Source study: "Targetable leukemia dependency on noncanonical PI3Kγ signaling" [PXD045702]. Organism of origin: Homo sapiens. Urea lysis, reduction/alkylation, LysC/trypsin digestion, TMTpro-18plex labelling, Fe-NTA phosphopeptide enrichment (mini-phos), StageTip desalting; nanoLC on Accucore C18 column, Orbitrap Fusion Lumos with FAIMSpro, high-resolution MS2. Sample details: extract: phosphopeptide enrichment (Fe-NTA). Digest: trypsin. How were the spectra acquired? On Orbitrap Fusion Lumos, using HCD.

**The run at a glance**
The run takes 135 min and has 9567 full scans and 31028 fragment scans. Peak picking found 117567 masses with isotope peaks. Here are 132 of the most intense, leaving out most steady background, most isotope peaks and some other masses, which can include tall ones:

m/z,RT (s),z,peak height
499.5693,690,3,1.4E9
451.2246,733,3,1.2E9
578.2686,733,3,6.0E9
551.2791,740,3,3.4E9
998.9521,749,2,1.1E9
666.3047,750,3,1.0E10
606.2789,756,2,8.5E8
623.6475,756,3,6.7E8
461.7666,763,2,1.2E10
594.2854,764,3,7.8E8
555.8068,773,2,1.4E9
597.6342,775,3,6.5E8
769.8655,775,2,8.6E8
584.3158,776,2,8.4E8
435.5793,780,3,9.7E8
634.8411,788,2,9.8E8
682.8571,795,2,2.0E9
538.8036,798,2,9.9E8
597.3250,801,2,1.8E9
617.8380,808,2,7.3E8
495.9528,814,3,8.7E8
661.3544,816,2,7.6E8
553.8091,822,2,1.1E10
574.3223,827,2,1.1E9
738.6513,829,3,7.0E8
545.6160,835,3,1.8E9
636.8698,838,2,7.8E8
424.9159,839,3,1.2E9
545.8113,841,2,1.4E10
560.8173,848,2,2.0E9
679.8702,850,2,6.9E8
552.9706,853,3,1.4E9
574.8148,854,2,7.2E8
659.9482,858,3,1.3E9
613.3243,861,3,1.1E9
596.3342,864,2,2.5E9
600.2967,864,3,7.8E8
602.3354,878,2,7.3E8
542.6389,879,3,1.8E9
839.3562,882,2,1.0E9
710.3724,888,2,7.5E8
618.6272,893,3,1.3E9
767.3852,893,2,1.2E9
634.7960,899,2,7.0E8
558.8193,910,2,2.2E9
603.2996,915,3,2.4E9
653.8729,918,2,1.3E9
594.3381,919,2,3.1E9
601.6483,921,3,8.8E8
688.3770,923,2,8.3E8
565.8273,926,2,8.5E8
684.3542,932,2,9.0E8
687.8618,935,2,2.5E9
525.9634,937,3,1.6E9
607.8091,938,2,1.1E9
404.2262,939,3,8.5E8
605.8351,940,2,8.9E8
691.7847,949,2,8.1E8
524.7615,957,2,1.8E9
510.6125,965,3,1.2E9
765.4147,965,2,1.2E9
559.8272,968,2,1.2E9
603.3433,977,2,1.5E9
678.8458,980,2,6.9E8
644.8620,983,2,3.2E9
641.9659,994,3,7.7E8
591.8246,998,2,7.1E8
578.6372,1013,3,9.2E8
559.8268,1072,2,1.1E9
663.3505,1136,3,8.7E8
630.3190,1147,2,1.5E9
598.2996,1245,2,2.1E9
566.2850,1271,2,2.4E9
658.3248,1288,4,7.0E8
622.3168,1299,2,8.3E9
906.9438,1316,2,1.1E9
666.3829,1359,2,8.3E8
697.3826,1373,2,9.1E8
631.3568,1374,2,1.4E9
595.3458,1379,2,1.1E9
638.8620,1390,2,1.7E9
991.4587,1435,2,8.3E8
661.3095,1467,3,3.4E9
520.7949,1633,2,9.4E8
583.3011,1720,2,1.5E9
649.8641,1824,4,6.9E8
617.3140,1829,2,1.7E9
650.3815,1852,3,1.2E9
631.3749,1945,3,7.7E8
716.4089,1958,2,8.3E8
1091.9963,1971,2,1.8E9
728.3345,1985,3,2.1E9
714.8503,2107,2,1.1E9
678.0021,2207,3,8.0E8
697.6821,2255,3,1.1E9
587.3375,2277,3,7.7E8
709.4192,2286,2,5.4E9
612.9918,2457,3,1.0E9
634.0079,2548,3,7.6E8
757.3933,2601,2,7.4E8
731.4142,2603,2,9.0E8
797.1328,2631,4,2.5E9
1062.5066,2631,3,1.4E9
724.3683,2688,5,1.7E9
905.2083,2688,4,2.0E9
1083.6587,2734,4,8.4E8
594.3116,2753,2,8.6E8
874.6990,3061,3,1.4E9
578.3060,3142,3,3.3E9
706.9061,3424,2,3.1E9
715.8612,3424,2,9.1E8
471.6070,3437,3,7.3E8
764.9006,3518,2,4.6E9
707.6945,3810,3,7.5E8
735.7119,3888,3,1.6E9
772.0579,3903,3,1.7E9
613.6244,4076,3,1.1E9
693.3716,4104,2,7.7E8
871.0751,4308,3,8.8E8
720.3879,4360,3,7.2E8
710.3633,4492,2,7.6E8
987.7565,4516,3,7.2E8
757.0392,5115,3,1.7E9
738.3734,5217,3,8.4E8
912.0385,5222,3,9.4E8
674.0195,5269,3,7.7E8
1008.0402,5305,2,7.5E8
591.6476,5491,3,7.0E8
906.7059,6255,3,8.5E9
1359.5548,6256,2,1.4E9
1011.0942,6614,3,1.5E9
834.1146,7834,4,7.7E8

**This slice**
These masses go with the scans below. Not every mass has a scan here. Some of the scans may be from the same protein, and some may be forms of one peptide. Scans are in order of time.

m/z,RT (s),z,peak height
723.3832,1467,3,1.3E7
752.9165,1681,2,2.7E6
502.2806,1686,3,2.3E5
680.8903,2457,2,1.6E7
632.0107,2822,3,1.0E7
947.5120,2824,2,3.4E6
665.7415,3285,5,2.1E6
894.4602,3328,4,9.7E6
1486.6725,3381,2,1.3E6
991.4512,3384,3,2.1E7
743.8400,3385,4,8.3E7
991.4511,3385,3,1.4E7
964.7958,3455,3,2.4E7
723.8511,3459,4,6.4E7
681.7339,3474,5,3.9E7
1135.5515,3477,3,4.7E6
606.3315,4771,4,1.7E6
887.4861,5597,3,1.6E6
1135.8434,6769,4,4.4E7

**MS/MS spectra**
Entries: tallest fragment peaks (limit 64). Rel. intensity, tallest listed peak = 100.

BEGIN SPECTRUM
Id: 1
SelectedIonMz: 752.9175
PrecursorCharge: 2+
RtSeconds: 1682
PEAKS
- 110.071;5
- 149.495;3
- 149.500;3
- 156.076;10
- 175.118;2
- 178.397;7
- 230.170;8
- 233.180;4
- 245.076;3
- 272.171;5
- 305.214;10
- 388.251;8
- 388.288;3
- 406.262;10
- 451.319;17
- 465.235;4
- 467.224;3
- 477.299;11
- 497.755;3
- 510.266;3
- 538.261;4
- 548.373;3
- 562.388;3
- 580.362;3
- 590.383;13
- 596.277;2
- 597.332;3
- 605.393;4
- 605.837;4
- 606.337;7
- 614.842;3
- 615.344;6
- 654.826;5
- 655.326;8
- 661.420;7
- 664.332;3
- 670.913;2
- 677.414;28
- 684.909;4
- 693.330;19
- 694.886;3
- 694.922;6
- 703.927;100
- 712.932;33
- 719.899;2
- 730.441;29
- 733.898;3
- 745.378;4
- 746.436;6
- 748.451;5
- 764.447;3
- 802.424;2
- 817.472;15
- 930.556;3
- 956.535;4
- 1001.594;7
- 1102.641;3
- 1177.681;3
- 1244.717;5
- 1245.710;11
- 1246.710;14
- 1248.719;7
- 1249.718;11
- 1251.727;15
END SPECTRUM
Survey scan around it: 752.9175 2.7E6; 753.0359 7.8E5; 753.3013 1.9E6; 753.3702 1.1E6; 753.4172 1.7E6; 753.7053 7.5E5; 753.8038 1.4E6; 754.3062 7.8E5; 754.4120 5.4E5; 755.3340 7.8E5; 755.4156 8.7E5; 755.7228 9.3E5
Peptide call: [+304.2071]-TAIAS[+79.9663]PEK[+304.2071]
Conf.: 99%
Runners-up: none close
From: Nucleolar protein 58 (NOP58, Q9Y2X3)
Interpreted peaks: cleaved tag at 305.214 | b1 at 406.262 | y1 at 451.319 | b2 at 477.299 | a3 at 562.388 | y2 at 580.362 | b3 at 590.383 | b4 at 661.420 | y3 at 677.414 | parent-H3PO4^2 at 703.927 | b5-H3PO4 at 730.441 | y4-H3PO4 at 746.436 | y5-H3PO4 at 817.472 | y6-H3PO4 at 930.556 | b7-H3PO4 at 956.535 | y7-H3PO4 at 1001.594

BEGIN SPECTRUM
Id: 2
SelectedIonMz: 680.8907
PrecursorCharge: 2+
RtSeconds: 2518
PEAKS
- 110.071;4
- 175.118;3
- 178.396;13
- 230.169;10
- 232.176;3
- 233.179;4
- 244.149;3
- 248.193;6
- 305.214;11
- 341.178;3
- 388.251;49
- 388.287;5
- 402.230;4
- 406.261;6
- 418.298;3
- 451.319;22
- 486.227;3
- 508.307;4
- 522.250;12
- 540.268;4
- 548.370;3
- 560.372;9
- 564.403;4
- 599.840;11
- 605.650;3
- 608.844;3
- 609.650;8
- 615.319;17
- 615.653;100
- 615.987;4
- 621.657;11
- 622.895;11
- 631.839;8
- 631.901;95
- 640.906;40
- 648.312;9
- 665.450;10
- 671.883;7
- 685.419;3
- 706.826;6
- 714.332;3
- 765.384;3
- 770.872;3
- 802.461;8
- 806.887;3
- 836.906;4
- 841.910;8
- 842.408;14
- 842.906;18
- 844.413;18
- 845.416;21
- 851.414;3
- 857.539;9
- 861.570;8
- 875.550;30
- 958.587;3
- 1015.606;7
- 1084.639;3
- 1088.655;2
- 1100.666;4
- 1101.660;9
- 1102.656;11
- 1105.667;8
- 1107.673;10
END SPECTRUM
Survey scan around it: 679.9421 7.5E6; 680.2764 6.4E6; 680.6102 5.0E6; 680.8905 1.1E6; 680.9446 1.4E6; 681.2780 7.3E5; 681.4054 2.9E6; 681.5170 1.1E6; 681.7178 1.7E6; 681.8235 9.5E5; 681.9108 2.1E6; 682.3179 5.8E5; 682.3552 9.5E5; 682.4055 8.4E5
Peptide call: unknown

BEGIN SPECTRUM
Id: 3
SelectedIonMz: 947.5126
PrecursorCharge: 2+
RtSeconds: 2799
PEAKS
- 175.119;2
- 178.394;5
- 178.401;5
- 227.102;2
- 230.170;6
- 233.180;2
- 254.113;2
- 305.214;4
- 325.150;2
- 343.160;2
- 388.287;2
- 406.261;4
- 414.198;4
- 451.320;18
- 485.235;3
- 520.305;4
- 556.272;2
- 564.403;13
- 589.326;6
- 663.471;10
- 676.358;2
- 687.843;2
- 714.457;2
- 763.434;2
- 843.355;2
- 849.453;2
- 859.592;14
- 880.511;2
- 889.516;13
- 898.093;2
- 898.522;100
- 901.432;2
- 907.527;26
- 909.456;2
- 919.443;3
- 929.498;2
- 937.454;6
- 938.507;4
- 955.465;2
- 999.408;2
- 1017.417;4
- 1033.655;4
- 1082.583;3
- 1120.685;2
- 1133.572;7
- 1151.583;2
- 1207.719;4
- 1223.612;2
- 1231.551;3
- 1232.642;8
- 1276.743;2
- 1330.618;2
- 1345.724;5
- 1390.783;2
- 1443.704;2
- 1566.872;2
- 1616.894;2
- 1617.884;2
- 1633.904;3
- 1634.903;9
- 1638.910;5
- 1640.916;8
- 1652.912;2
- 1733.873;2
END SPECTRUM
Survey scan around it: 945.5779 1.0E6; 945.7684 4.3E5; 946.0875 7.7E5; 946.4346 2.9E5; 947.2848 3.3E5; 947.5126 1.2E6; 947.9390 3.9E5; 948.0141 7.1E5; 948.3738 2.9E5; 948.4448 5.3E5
Peptide call: [+304.2071]-TNS[+79.9663]SSSSPVVLK[+304.2071]
Conf.: 98%
Runners-up: none close
From: BRCA2-interacting transcriptional repressor EMSY (EMSY, Q7Z589)
Interpreted peaks: cleaved tag at 305.214 | b1 at 406.261 | y1 at 451.320 | b2 at 520.305 | y2 at 564.403 | b3-H3PO4 at 589.326 | y3 at 663.471 | b4-H3PO4 at 676.358 | b5-H2O at 843.355 | y5 at 859.592 | parent-H3PO4^2 at 898.522 | b7-H3PO4 at 937.454 | parent-H2O^2 at 938.507 | b7-H2O at 1017.417 | y7 at 1033.655 | y8 at 1120.685 | b9-H3PO4 at 1133.572 | y9 at 1207.719 | b9 at 1231.551 | b10-H3PO4 at 1232.642 | y10-H3PO4 at 1276.743 | b10 at 1330.618 | b11-H3PO4 at 1345.724 | y11-H3PO4 at 1390.783 | b11 at 1443.704

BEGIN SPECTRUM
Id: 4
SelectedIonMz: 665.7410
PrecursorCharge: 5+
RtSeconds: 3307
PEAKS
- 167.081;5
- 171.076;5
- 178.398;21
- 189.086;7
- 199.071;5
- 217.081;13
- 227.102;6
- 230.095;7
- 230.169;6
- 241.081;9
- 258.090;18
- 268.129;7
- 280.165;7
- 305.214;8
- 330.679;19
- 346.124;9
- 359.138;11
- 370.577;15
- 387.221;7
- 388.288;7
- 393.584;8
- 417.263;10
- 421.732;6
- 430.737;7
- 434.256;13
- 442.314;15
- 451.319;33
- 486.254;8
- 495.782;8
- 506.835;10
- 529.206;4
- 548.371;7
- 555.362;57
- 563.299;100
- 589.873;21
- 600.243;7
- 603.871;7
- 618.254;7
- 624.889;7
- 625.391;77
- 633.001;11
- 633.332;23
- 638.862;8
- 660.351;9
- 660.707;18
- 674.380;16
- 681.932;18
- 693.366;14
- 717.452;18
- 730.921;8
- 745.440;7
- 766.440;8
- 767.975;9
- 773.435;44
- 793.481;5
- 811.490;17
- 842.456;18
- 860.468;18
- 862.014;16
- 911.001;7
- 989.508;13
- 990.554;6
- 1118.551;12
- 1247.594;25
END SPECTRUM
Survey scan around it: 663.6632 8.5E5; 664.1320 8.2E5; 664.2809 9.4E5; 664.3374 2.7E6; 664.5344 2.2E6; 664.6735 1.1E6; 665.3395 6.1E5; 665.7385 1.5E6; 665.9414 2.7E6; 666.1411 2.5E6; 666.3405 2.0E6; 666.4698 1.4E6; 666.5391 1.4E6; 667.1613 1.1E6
Peptide call: [+304.2071]-EEPLSEEEPC[+57.0215]TSTAIAS[+79.9663]PEK[+304.2071]K[+304.2071]
Conf.: 99%
Runners-up: none close
From: Nucleolar protein 58 (NOP58, Q9Y2X3)
Interpreted peaks: internal TS-H2O at 171.076 | internal TS at 189.086 | internal SE-H2O at 199.071 | internal SE at 217.081 | internal EP at 227.102 | internal PC[+57.0215]-CO at 230.095 | internal PC[+57.0215] at 258.090 | cleaved tag at 305.214 | internal SEE at 346.124 | internal PC[+57.0215]T at 359.138 | y4^3 at 370.577 | b1 at 434.256 | y2^2 at 442.314 | y1 at 451.319 | y3^2 at 506.835 | y4^2 at 555.362 | b2 at 563.299 | y5-H3PO4^2 at 589.873 | internal PC[+57.0215]TSTA at 618.254 | y6-H3PO4^2 at 625.391 | y5^2 at 638.862 | b3 at 660.351 | y6^2 at 674.380 | y7-H3PO4^2 at 681.932 | y13^3 at 693.366 | y8-H3PO4^2 at 717.452 | y7^2 at 730.921 | a4 at 745.440 | y8^2 at 766.440 | y9-H3PO4^2 at 767.975 | b4 at 773.435 | y10-H3PO4^2 at 811.490 | b5-H2O at 842.456 | b5 at 860.468 | y11-H3PO4^2 at 862.014 | y11^2 at 911.001 | b6 at 989.508 | y13-H3PO4^2 at 990.554 | b7 at 1118.551 | b8 at 1247.594

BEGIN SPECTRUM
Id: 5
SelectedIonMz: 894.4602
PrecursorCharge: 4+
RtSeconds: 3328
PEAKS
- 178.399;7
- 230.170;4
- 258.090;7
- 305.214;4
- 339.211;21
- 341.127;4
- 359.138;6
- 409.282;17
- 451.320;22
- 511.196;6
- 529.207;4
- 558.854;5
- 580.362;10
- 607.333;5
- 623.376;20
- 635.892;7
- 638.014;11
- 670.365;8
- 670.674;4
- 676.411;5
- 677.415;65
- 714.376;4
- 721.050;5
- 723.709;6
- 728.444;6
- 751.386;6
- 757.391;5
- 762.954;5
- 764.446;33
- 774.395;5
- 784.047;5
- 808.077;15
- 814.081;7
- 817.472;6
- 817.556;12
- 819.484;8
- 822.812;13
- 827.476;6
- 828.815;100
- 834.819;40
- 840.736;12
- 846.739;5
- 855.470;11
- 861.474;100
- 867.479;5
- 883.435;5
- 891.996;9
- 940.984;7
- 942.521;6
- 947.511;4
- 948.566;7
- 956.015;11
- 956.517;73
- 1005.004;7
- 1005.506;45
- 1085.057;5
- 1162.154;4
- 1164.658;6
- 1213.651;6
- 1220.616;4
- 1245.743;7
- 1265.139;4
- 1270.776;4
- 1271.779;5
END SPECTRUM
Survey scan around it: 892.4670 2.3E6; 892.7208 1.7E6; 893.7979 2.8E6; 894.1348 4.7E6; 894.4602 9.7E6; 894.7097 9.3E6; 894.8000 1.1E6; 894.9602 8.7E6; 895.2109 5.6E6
Against scan 1, this peptide measures about 2069.99 Da heavier. The peaks in common include that scan's y1, y2 and y3.
Peptide call: [+304.2071]-HIK[+304.2071]EEPLS[+79.9663]EEEPC[+57.0215]TSTAIASPEK[+304.2071]
Conf.: 99%
Runners-up: none close
From: Nucleolar protein 58 (NOP58, Q9Y2X3)
Interpreted peaks: internal PC[+57.0215] at 258.090 | cleaved tag at 305.214 | y3^2 at 339.211 | internal PC[+57.0215]T-H2O at 341.127 | internal PC[+57.0215]T at 359.138 | y1 at 451.320 | b4^2 at 558.854 | y2 at 580.362 | b5^2 at 623.376 | b11^3 at 670.674 | y3 at 677.415 | b7^2 at 728.444 | b8-H3PO4^2 at 762.954 | y4 at 764.446 | y5-H2O at 817.472 | b9-H3PO4^2 at 827.476 | b10-H3PO4^2 at 891.996 | b10^2 at 940.984 | y6 at 948.566 | b11-H3PO4^2 at 956.517 | b11^2 at 1005.506 | b13-H3PO4^2 at 1085.057 | b5 at 1245.743 | b17-H3PO4^2 at 1265.139

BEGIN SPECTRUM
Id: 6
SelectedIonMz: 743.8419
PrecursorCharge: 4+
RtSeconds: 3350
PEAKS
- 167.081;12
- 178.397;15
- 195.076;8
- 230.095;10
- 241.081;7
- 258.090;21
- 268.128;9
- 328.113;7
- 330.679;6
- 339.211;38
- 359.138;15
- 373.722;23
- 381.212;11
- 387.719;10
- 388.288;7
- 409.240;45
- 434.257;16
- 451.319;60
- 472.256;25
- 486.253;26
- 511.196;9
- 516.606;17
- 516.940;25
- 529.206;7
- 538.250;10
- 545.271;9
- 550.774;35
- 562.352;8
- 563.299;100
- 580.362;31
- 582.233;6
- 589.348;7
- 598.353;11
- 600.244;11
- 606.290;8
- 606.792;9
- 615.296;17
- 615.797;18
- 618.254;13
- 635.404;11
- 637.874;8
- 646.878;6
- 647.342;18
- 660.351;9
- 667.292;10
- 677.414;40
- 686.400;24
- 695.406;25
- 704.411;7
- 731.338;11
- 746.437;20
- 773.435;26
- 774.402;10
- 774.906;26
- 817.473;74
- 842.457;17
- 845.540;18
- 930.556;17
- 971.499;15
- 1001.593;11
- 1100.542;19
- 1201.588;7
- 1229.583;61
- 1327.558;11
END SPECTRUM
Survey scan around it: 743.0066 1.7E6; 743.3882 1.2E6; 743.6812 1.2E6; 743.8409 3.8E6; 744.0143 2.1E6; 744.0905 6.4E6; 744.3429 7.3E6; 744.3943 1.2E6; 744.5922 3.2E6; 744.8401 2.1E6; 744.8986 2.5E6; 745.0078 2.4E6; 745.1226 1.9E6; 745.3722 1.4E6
Against scan 4, the neutral mass is about 352.33 Da lighter. The peaks in common include scan 4's b1, b2, b3, b4 and y1.
Peptide call: [+304.2071]-EEPLS[+79.9663]EEEPC[+57.0215]TSTAIAS[+79.9663]PEK[+304.2071]
Conf.: 99%
Runners-up: none close
From: Nucleolar protein 58 (NOP58, Q9Y2X3)
Interpreted peaks: internal PC[+57.0215]-CO at 230.095 | internal PC[+57.0215] at 258.090 | y3^2 at 339.211 | internal PC[+57.0215]T at 359.138 | y4-H3PO4^2 at 373.722 | y5-H3PO4^2 at 409.240 | b1 at 434.257 | y1 at 451.319 | y2-H2O at 562.352 | b2 at 563.299 | y2 at 580.362 | internal PC[+57.0215]TSTA at 618.254 | b3 at 660.351 | y3 at 677.414 | y4-H3PO4 at 746.437 | b4 at 773.435 | y12-H3PO4^2 at 774.402 | y5-H3PO4 at 817.473 | b5-H3PO4 at 842.457 | y6-H3PO4 at 930.556 | b6-H3PO4 at 971.499 | y7-H3PO4 at 1001.593 | b7-H3PO4 at 1100.542 | b8-H3PO4 at 1229.583 | b8 at 1327.558

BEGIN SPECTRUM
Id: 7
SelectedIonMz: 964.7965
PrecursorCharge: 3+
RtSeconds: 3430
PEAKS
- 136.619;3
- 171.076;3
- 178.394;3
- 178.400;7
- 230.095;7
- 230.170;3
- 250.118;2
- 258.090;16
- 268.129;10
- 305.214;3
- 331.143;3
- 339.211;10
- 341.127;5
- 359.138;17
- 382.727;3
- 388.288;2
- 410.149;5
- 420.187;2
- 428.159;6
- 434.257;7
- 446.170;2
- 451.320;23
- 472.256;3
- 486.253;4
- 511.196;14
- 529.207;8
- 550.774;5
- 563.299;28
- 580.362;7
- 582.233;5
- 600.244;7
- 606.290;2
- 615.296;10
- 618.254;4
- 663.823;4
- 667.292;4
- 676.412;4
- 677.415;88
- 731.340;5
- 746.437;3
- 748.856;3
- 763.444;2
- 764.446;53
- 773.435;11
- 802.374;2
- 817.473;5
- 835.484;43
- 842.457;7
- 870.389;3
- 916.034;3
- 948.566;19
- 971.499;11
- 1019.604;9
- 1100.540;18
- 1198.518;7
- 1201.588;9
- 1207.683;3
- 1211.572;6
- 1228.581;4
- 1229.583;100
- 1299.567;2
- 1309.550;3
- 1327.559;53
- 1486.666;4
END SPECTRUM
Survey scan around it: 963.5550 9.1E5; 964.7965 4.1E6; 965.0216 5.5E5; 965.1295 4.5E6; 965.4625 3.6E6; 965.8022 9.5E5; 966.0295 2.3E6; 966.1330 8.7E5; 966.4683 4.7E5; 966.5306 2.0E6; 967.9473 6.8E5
Compared with scan 6, the neutral mass is about 79.97 Da lighter. Shared peaks include scan 6's b1, b2, b4, b8, y1, y2, y3 and y3^2.
Peptide call: [+304.2071]-EEPLS[+79.9663]EEEPC[+57.0215]TSTAIASPEK[+304.2071]
Conf.: 99%
Runners-up: none close
From: Nucleolar protein 58 (NOP58, Q9Y2X3)
Interpreted peaks: internal PC[+57.0215]-CO at 230.095 | internal PC[+57.0215] at 258.090 | cleaved tag at 305.214 | y3^2 at 339.211 | internal PC[+57.0215]T-H2O at 341.127 | internal PC[+57.0215]T at 359.138 | y4^2 at 382.727 | b1 at 434.257 | internal PC[+57.0215]TS at 446.170 | y1 at 451.320 | b2 at 563.299 | y2 at 580.362 | internal PC[+57.0215]TSTA at 618.254 | y3 at 677.415 | y4-H2O at 746.437 | y4 at 764.446 | b4 at 773.435 | y5-H2O at 817.473 | y5 at 835.484 | b5-H3PO4 at 842.457 | y6 at 948.566 | b6-H3PO4 at 971.499 | y7 at 1019.604 | b7-H3PO4 at 1100.540 | b7 at 1198.518 | y9 at 1207.683 | b8-H3PO4 at 1229.583 | a8 at 1299.567 | b8-H2O at 1309.550 | b8 at 1327.559 | b10-H3PO4 at 1486.666

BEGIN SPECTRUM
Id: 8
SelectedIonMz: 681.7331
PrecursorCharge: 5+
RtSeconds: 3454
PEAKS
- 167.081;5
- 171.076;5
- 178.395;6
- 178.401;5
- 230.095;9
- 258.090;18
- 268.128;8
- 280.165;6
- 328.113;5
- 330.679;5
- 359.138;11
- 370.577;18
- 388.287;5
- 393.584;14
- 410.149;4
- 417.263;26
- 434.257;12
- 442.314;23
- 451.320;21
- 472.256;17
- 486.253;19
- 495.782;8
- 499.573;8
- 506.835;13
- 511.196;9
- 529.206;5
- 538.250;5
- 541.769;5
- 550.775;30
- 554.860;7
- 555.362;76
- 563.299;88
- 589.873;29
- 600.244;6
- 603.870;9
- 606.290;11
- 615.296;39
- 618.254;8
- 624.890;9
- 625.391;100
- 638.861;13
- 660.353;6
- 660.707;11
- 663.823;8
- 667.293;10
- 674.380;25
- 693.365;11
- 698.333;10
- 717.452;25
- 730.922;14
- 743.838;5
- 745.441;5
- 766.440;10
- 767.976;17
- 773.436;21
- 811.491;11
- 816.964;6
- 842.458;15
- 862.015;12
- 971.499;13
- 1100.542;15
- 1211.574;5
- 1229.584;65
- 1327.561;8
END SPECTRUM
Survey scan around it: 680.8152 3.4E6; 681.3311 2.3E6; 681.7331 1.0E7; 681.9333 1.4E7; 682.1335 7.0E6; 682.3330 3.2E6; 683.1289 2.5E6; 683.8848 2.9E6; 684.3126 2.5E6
Compared with scan 4, this peptide measures about 79.96 Da heavier. Shared peaks include scan 4's y3^2, y4^2, y4^3, y5^2, y6^2, y7^2, y8^2 and y13^3. Moved by the same mass: that scan's b8 to 1327.561.
Peptide call: [+304.2071]-EEPLS[+79.9663]EEEPC[+57.0215]TSTAIAS[+79.9663]PEK[+304.2071]K[+304.2071]
Conf.: 99%
Runners-up: none close
From: Nucleolar protein 58 (NOP58, Q9Y2X3)
Interpreted peaks: internal PC[+57.0215]-CO at 230.095 | internal PC[+57.0215] at 258.090 | internal PC[+57.0215]T at 359.138 | y4^3 at 370.577 | b1 at 434.257 | y2^2 at 442.314 | y1 at 451.320 | y3^2 at 506.835 | y4^2 at 555.362 | b2 at 563.299 | y5-H3PO4^2 at 589.873 | internal PC[+57.0215]TSTA at 618.254 | y6-H3PO4^2 at 625.391 | y5^2 at 638.861 | b3 at 660.353 | y6^2 at 674.380 | y13^3 at 693.365 | y8-H3PO4^2 at 717.452 | y7^2 at 730.922 | a4 at 745.441 | y8^2 at 766.440 | y9-H3PO4^2 at 767.976 | b4 at 773.436 | y10-H3PO4^2 at 811.491 | y9^2 at 816.964 | b5-H3PO4 at 842.458 | y11-H3PO4^2 at 862.015 | b6-H3PO4 at 971.499 | b7-H3PO4 at 1100.542 | b8-H3PO4 at 1229.584 | b8 at 1327.561

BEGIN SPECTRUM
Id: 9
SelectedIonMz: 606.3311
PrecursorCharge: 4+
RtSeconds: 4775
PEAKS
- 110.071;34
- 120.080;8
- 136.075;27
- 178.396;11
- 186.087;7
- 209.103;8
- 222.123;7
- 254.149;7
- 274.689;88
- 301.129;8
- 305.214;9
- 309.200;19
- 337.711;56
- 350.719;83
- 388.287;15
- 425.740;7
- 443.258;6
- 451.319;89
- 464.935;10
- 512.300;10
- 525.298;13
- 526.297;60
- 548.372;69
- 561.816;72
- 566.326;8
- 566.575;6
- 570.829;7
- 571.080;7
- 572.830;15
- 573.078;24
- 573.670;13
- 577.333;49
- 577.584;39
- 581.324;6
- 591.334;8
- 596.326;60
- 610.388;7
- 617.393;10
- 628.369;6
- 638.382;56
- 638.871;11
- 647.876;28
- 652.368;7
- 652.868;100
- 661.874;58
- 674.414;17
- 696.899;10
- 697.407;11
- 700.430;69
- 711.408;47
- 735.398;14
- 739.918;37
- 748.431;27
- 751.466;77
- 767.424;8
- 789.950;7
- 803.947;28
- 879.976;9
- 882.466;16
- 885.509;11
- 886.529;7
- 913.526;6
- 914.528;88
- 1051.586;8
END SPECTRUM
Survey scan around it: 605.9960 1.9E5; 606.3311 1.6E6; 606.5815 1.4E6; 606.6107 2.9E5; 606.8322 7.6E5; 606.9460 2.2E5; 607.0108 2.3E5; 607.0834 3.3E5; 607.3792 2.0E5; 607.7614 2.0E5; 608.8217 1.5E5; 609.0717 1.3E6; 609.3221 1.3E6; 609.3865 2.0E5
Peptide call: [+304.2071]-YGLIYHASLVGQTS[+79.9663]PK[+304.2071]
Conf.: 99%
Runners-up: none close
From: Nucleolar protein 58 (NOP58, Q9Y2X3)
Interpreted peaks: imm(H) at 110.071 | imm(Y) at 136.075 | internal GQ at 186.087 | internal HA at 209.103 | y2^2 at 274.689 | internal YH at 301.129 | cleaved tag at 305.214 | y3-H3PO4^2 at 309.200 | y1 at 451.319 | b2 at 525.298 | b6^2 at 526.297 | y2 at 548.372 | b7^2 at 561.816 | b8-H2O^2 at 596.326 | a3 at 610.388 | y3-H3PO4 at 617.393 | b3 at 638.382 | b9-H2O^2 at 652.868 | b9^2 at 661.874 | b10^2 at 711.408 | b11^2 at 739.918 | b4 at 751.466 | b12^2 at 803.947 | a5 at 886.529 | b5 at 914.528 | b6 at 1051.586

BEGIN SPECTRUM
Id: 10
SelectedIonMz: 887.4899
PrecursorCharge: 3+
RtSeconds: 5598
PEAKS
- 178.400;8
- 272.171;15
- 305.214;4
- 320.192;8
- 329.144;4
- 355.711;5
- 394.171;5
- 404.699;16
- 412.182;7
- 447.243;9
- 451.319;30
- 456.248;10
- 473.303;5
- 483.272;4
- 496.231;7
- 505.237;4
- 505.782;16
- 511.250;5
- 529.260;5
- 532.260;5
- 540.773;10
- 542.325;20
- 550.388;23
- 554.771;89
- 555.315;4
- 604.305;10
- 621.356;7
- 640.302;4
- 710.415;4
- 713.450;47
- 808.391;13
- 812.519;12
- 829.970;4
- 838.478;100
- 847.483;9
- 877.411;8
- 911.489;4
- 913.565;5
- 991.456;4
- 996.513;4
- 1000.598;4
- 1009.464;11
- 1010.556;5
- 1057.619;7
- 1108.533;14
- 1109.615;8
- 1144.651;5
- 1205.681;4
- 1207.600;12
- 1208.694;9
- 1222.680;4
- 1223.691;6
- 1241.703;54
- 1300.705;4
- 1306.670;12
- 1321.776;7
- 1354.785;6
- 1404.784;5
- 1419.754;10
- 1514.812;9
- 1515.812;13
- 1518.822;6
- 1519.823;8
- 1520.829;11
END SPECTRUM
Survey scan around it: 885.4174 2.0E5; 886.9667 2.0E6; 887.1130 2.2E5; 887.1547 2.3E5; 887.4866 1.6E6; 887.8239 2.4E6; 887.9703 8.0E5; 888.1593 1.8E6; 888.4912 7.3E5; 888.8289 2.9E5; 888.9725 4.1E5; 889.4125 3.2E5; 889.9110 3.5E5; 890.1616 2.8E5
Peptide call: [+304.2071]-PAS[+79.9663]PASNVVVLPSGSTVYVK[+304.2071]
Conf.: 99%
Runners-up: none close
From: BRCA2-interacting transcriptional repressor EMSY (EMSY, Q7Z589)
Interpreted peaks: cleaved tag at 305.214 | internal PSGS at 329.144 | y1 at 451.319 | b2 at 473.303 | internal PSGSTV at 529.260 | b3-H3PO4 at 542.325 | y2 at 550.388 | y9^2 at 621.356 | b3 at 640.302 | b5-H3PO4 at 710.415 | y3 at 713.450 | b5 at 808.391 | y4 at 812.519 | b6-H2O at 877.411 | b7-H3PO4 at 911.489 | y5 at 913.565 | b7-H2O at 991.456 | y6 at 1000.598 | b7 at 1009.464 | b8-H3PO4 at 1010.556 | y7 at 1057.619 | b8 at 1108.533 | b9-H3PO4 at 1109.615 | y8 at 1144.651 | b9 at 1207.600 | b10-H3PO4 at 1208.694 | y9-H2O at 1223.691 | y9 at 1241.703 | b10 at 1306.670 | b11-H3PO4 at 1321.776 | y10 at 1354.785 | b11 at 1419.754

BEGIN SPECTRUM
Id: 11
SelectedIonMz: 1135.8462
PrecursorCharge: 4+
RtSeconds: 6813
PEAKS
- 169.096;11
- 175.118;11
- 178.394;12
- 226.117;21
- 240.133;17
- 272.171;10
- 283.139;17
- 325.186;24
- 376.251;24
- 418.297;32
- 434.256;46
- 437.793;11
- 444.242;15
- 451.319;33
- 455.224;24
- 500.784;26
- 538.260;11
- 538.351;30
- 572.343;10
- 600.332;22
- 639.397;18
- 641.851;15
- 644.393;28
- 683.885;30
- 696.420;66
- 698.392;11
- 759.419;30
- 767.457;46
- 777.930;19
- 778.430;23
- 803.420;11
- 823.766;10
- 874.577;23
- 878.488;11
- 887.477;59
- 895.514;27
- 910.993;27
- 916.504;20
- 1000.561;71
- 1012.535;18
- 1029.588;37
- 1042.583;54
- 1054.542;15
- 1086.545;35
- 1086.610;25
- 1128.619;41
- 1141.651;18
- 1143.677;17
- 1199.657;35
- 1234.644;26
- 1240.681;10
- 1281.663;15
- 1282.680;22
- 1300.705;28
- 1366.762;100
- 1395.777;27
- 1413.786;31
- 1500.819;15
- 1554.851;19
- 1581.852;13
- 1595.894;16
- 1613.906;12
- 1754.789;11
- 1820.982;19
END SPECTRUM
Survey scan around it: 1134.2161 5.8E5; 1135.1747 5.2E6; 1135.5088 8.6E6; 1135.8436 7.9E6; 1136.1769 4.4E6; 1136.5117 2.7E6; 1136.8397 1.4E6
Peptide call: not identified

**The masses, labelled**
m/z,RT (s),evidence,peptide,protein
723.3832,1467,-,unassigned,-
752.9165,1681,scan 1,[+304.2071]-TAIAS[+79.9663]PEK[+304.2071],NOP58
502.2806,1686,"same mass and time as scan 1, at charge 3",[+304.2071]-TAIAS[+79.9663]PEK[+304.2071],NOP58
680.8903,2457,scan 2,unassigned,-
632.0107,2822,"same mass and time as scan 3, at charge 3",[+304.2071]-TNS[+79.9663]SSSSPVVLK[+304.2071],EMSY
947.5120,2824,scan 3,[+304.2071]-TNS[+79.9663]SSSSPVVLK[+304.2071],EMSY
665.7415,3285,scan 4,[+304.2071]-EEPLSEEEPC[+57.0215]TSTAIAS[+79.9663]PEK[+304.2071]K[+304.2071],NOP58
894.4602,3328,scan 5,[+304.2071]-HIK[+304.2071]EEPLS[+79.9663]EEEPC[+57.0215]TSTAIASPEK[+304.2071],NOP58
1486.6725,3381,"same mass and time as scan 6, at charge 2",[+304.2071]-EEPLS[+79.9663]EEEPC[+57.0215]TSTAIAS[+79.9663]PEK[+304.2071],NOP58
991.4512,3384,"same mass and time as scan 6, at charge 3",[+304.2071]-EEPLS[+79.9663]EEEPC[+57.0215]TSTAIAS[+79.9663]PEK[+304.2071],NOP58
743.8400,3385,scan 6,[+304.2071]-EEPLS[+79.9663]EEEPC[+57.0215]TSTAIAS[+79.9663]PEK[+304.2071],NOP58
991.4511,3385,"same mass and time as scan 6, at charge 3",[+304.2071]-EEPLS[+79.9663]EEEPC[+57.0215]TSTAIAS[+79.9663]PEK[+304.2071],NOP58
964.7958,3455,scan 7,[+304.2071]-EEPLS[+79.9663]EEEPC[+57.0215]TSTAIASPEK[+304.2071],NOP58
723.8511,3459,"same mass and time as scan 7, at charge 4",[+304.2071]-EEPLS[+79.9663]EEEPC[+57.0215]TSTAIASPEK[+304.2071],NOP58
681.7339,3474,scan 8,[+304.2071]-EEPLS[+79.9663]EEEPC[+57.0215]TSTAIAS[+79.9663]PEK[+304.2071]K[+304.2071],NOP58
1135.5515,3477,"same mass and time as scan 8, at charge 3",[+304.2071]-EEPLS[+79.9663]EEEPC[+57.0215]TSTAIAS[+79.9663]PEK[+304.2071]K[+304.2071],NOP58
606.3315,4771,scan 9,[+304.2071]-YGLIYHASLVGQTS[+79.9663]PK[+304.2071],NOP58
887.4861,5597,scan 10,[+304.2071]-PAS[+79.9663]PASNVVVLPSGSTVYVK[+304.2071],EMSY
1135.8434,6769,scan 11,unassigned,-

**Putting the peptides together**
- Scans 1, 4, 5, 6, 7, 8 and 9: 5 peptides of Nucleolar protein 58 (NOP58, Q9Y2X3). These scans cover residues 338-353 and 495-518 of its 529 residues.
- Scans 3 and 10: 2 peptides of BRCA2-interacting transcriptional repressor EMSY (EMSY, Q7Z589). These scans cover residues 171-190 and 207-218 of its 1322 residues.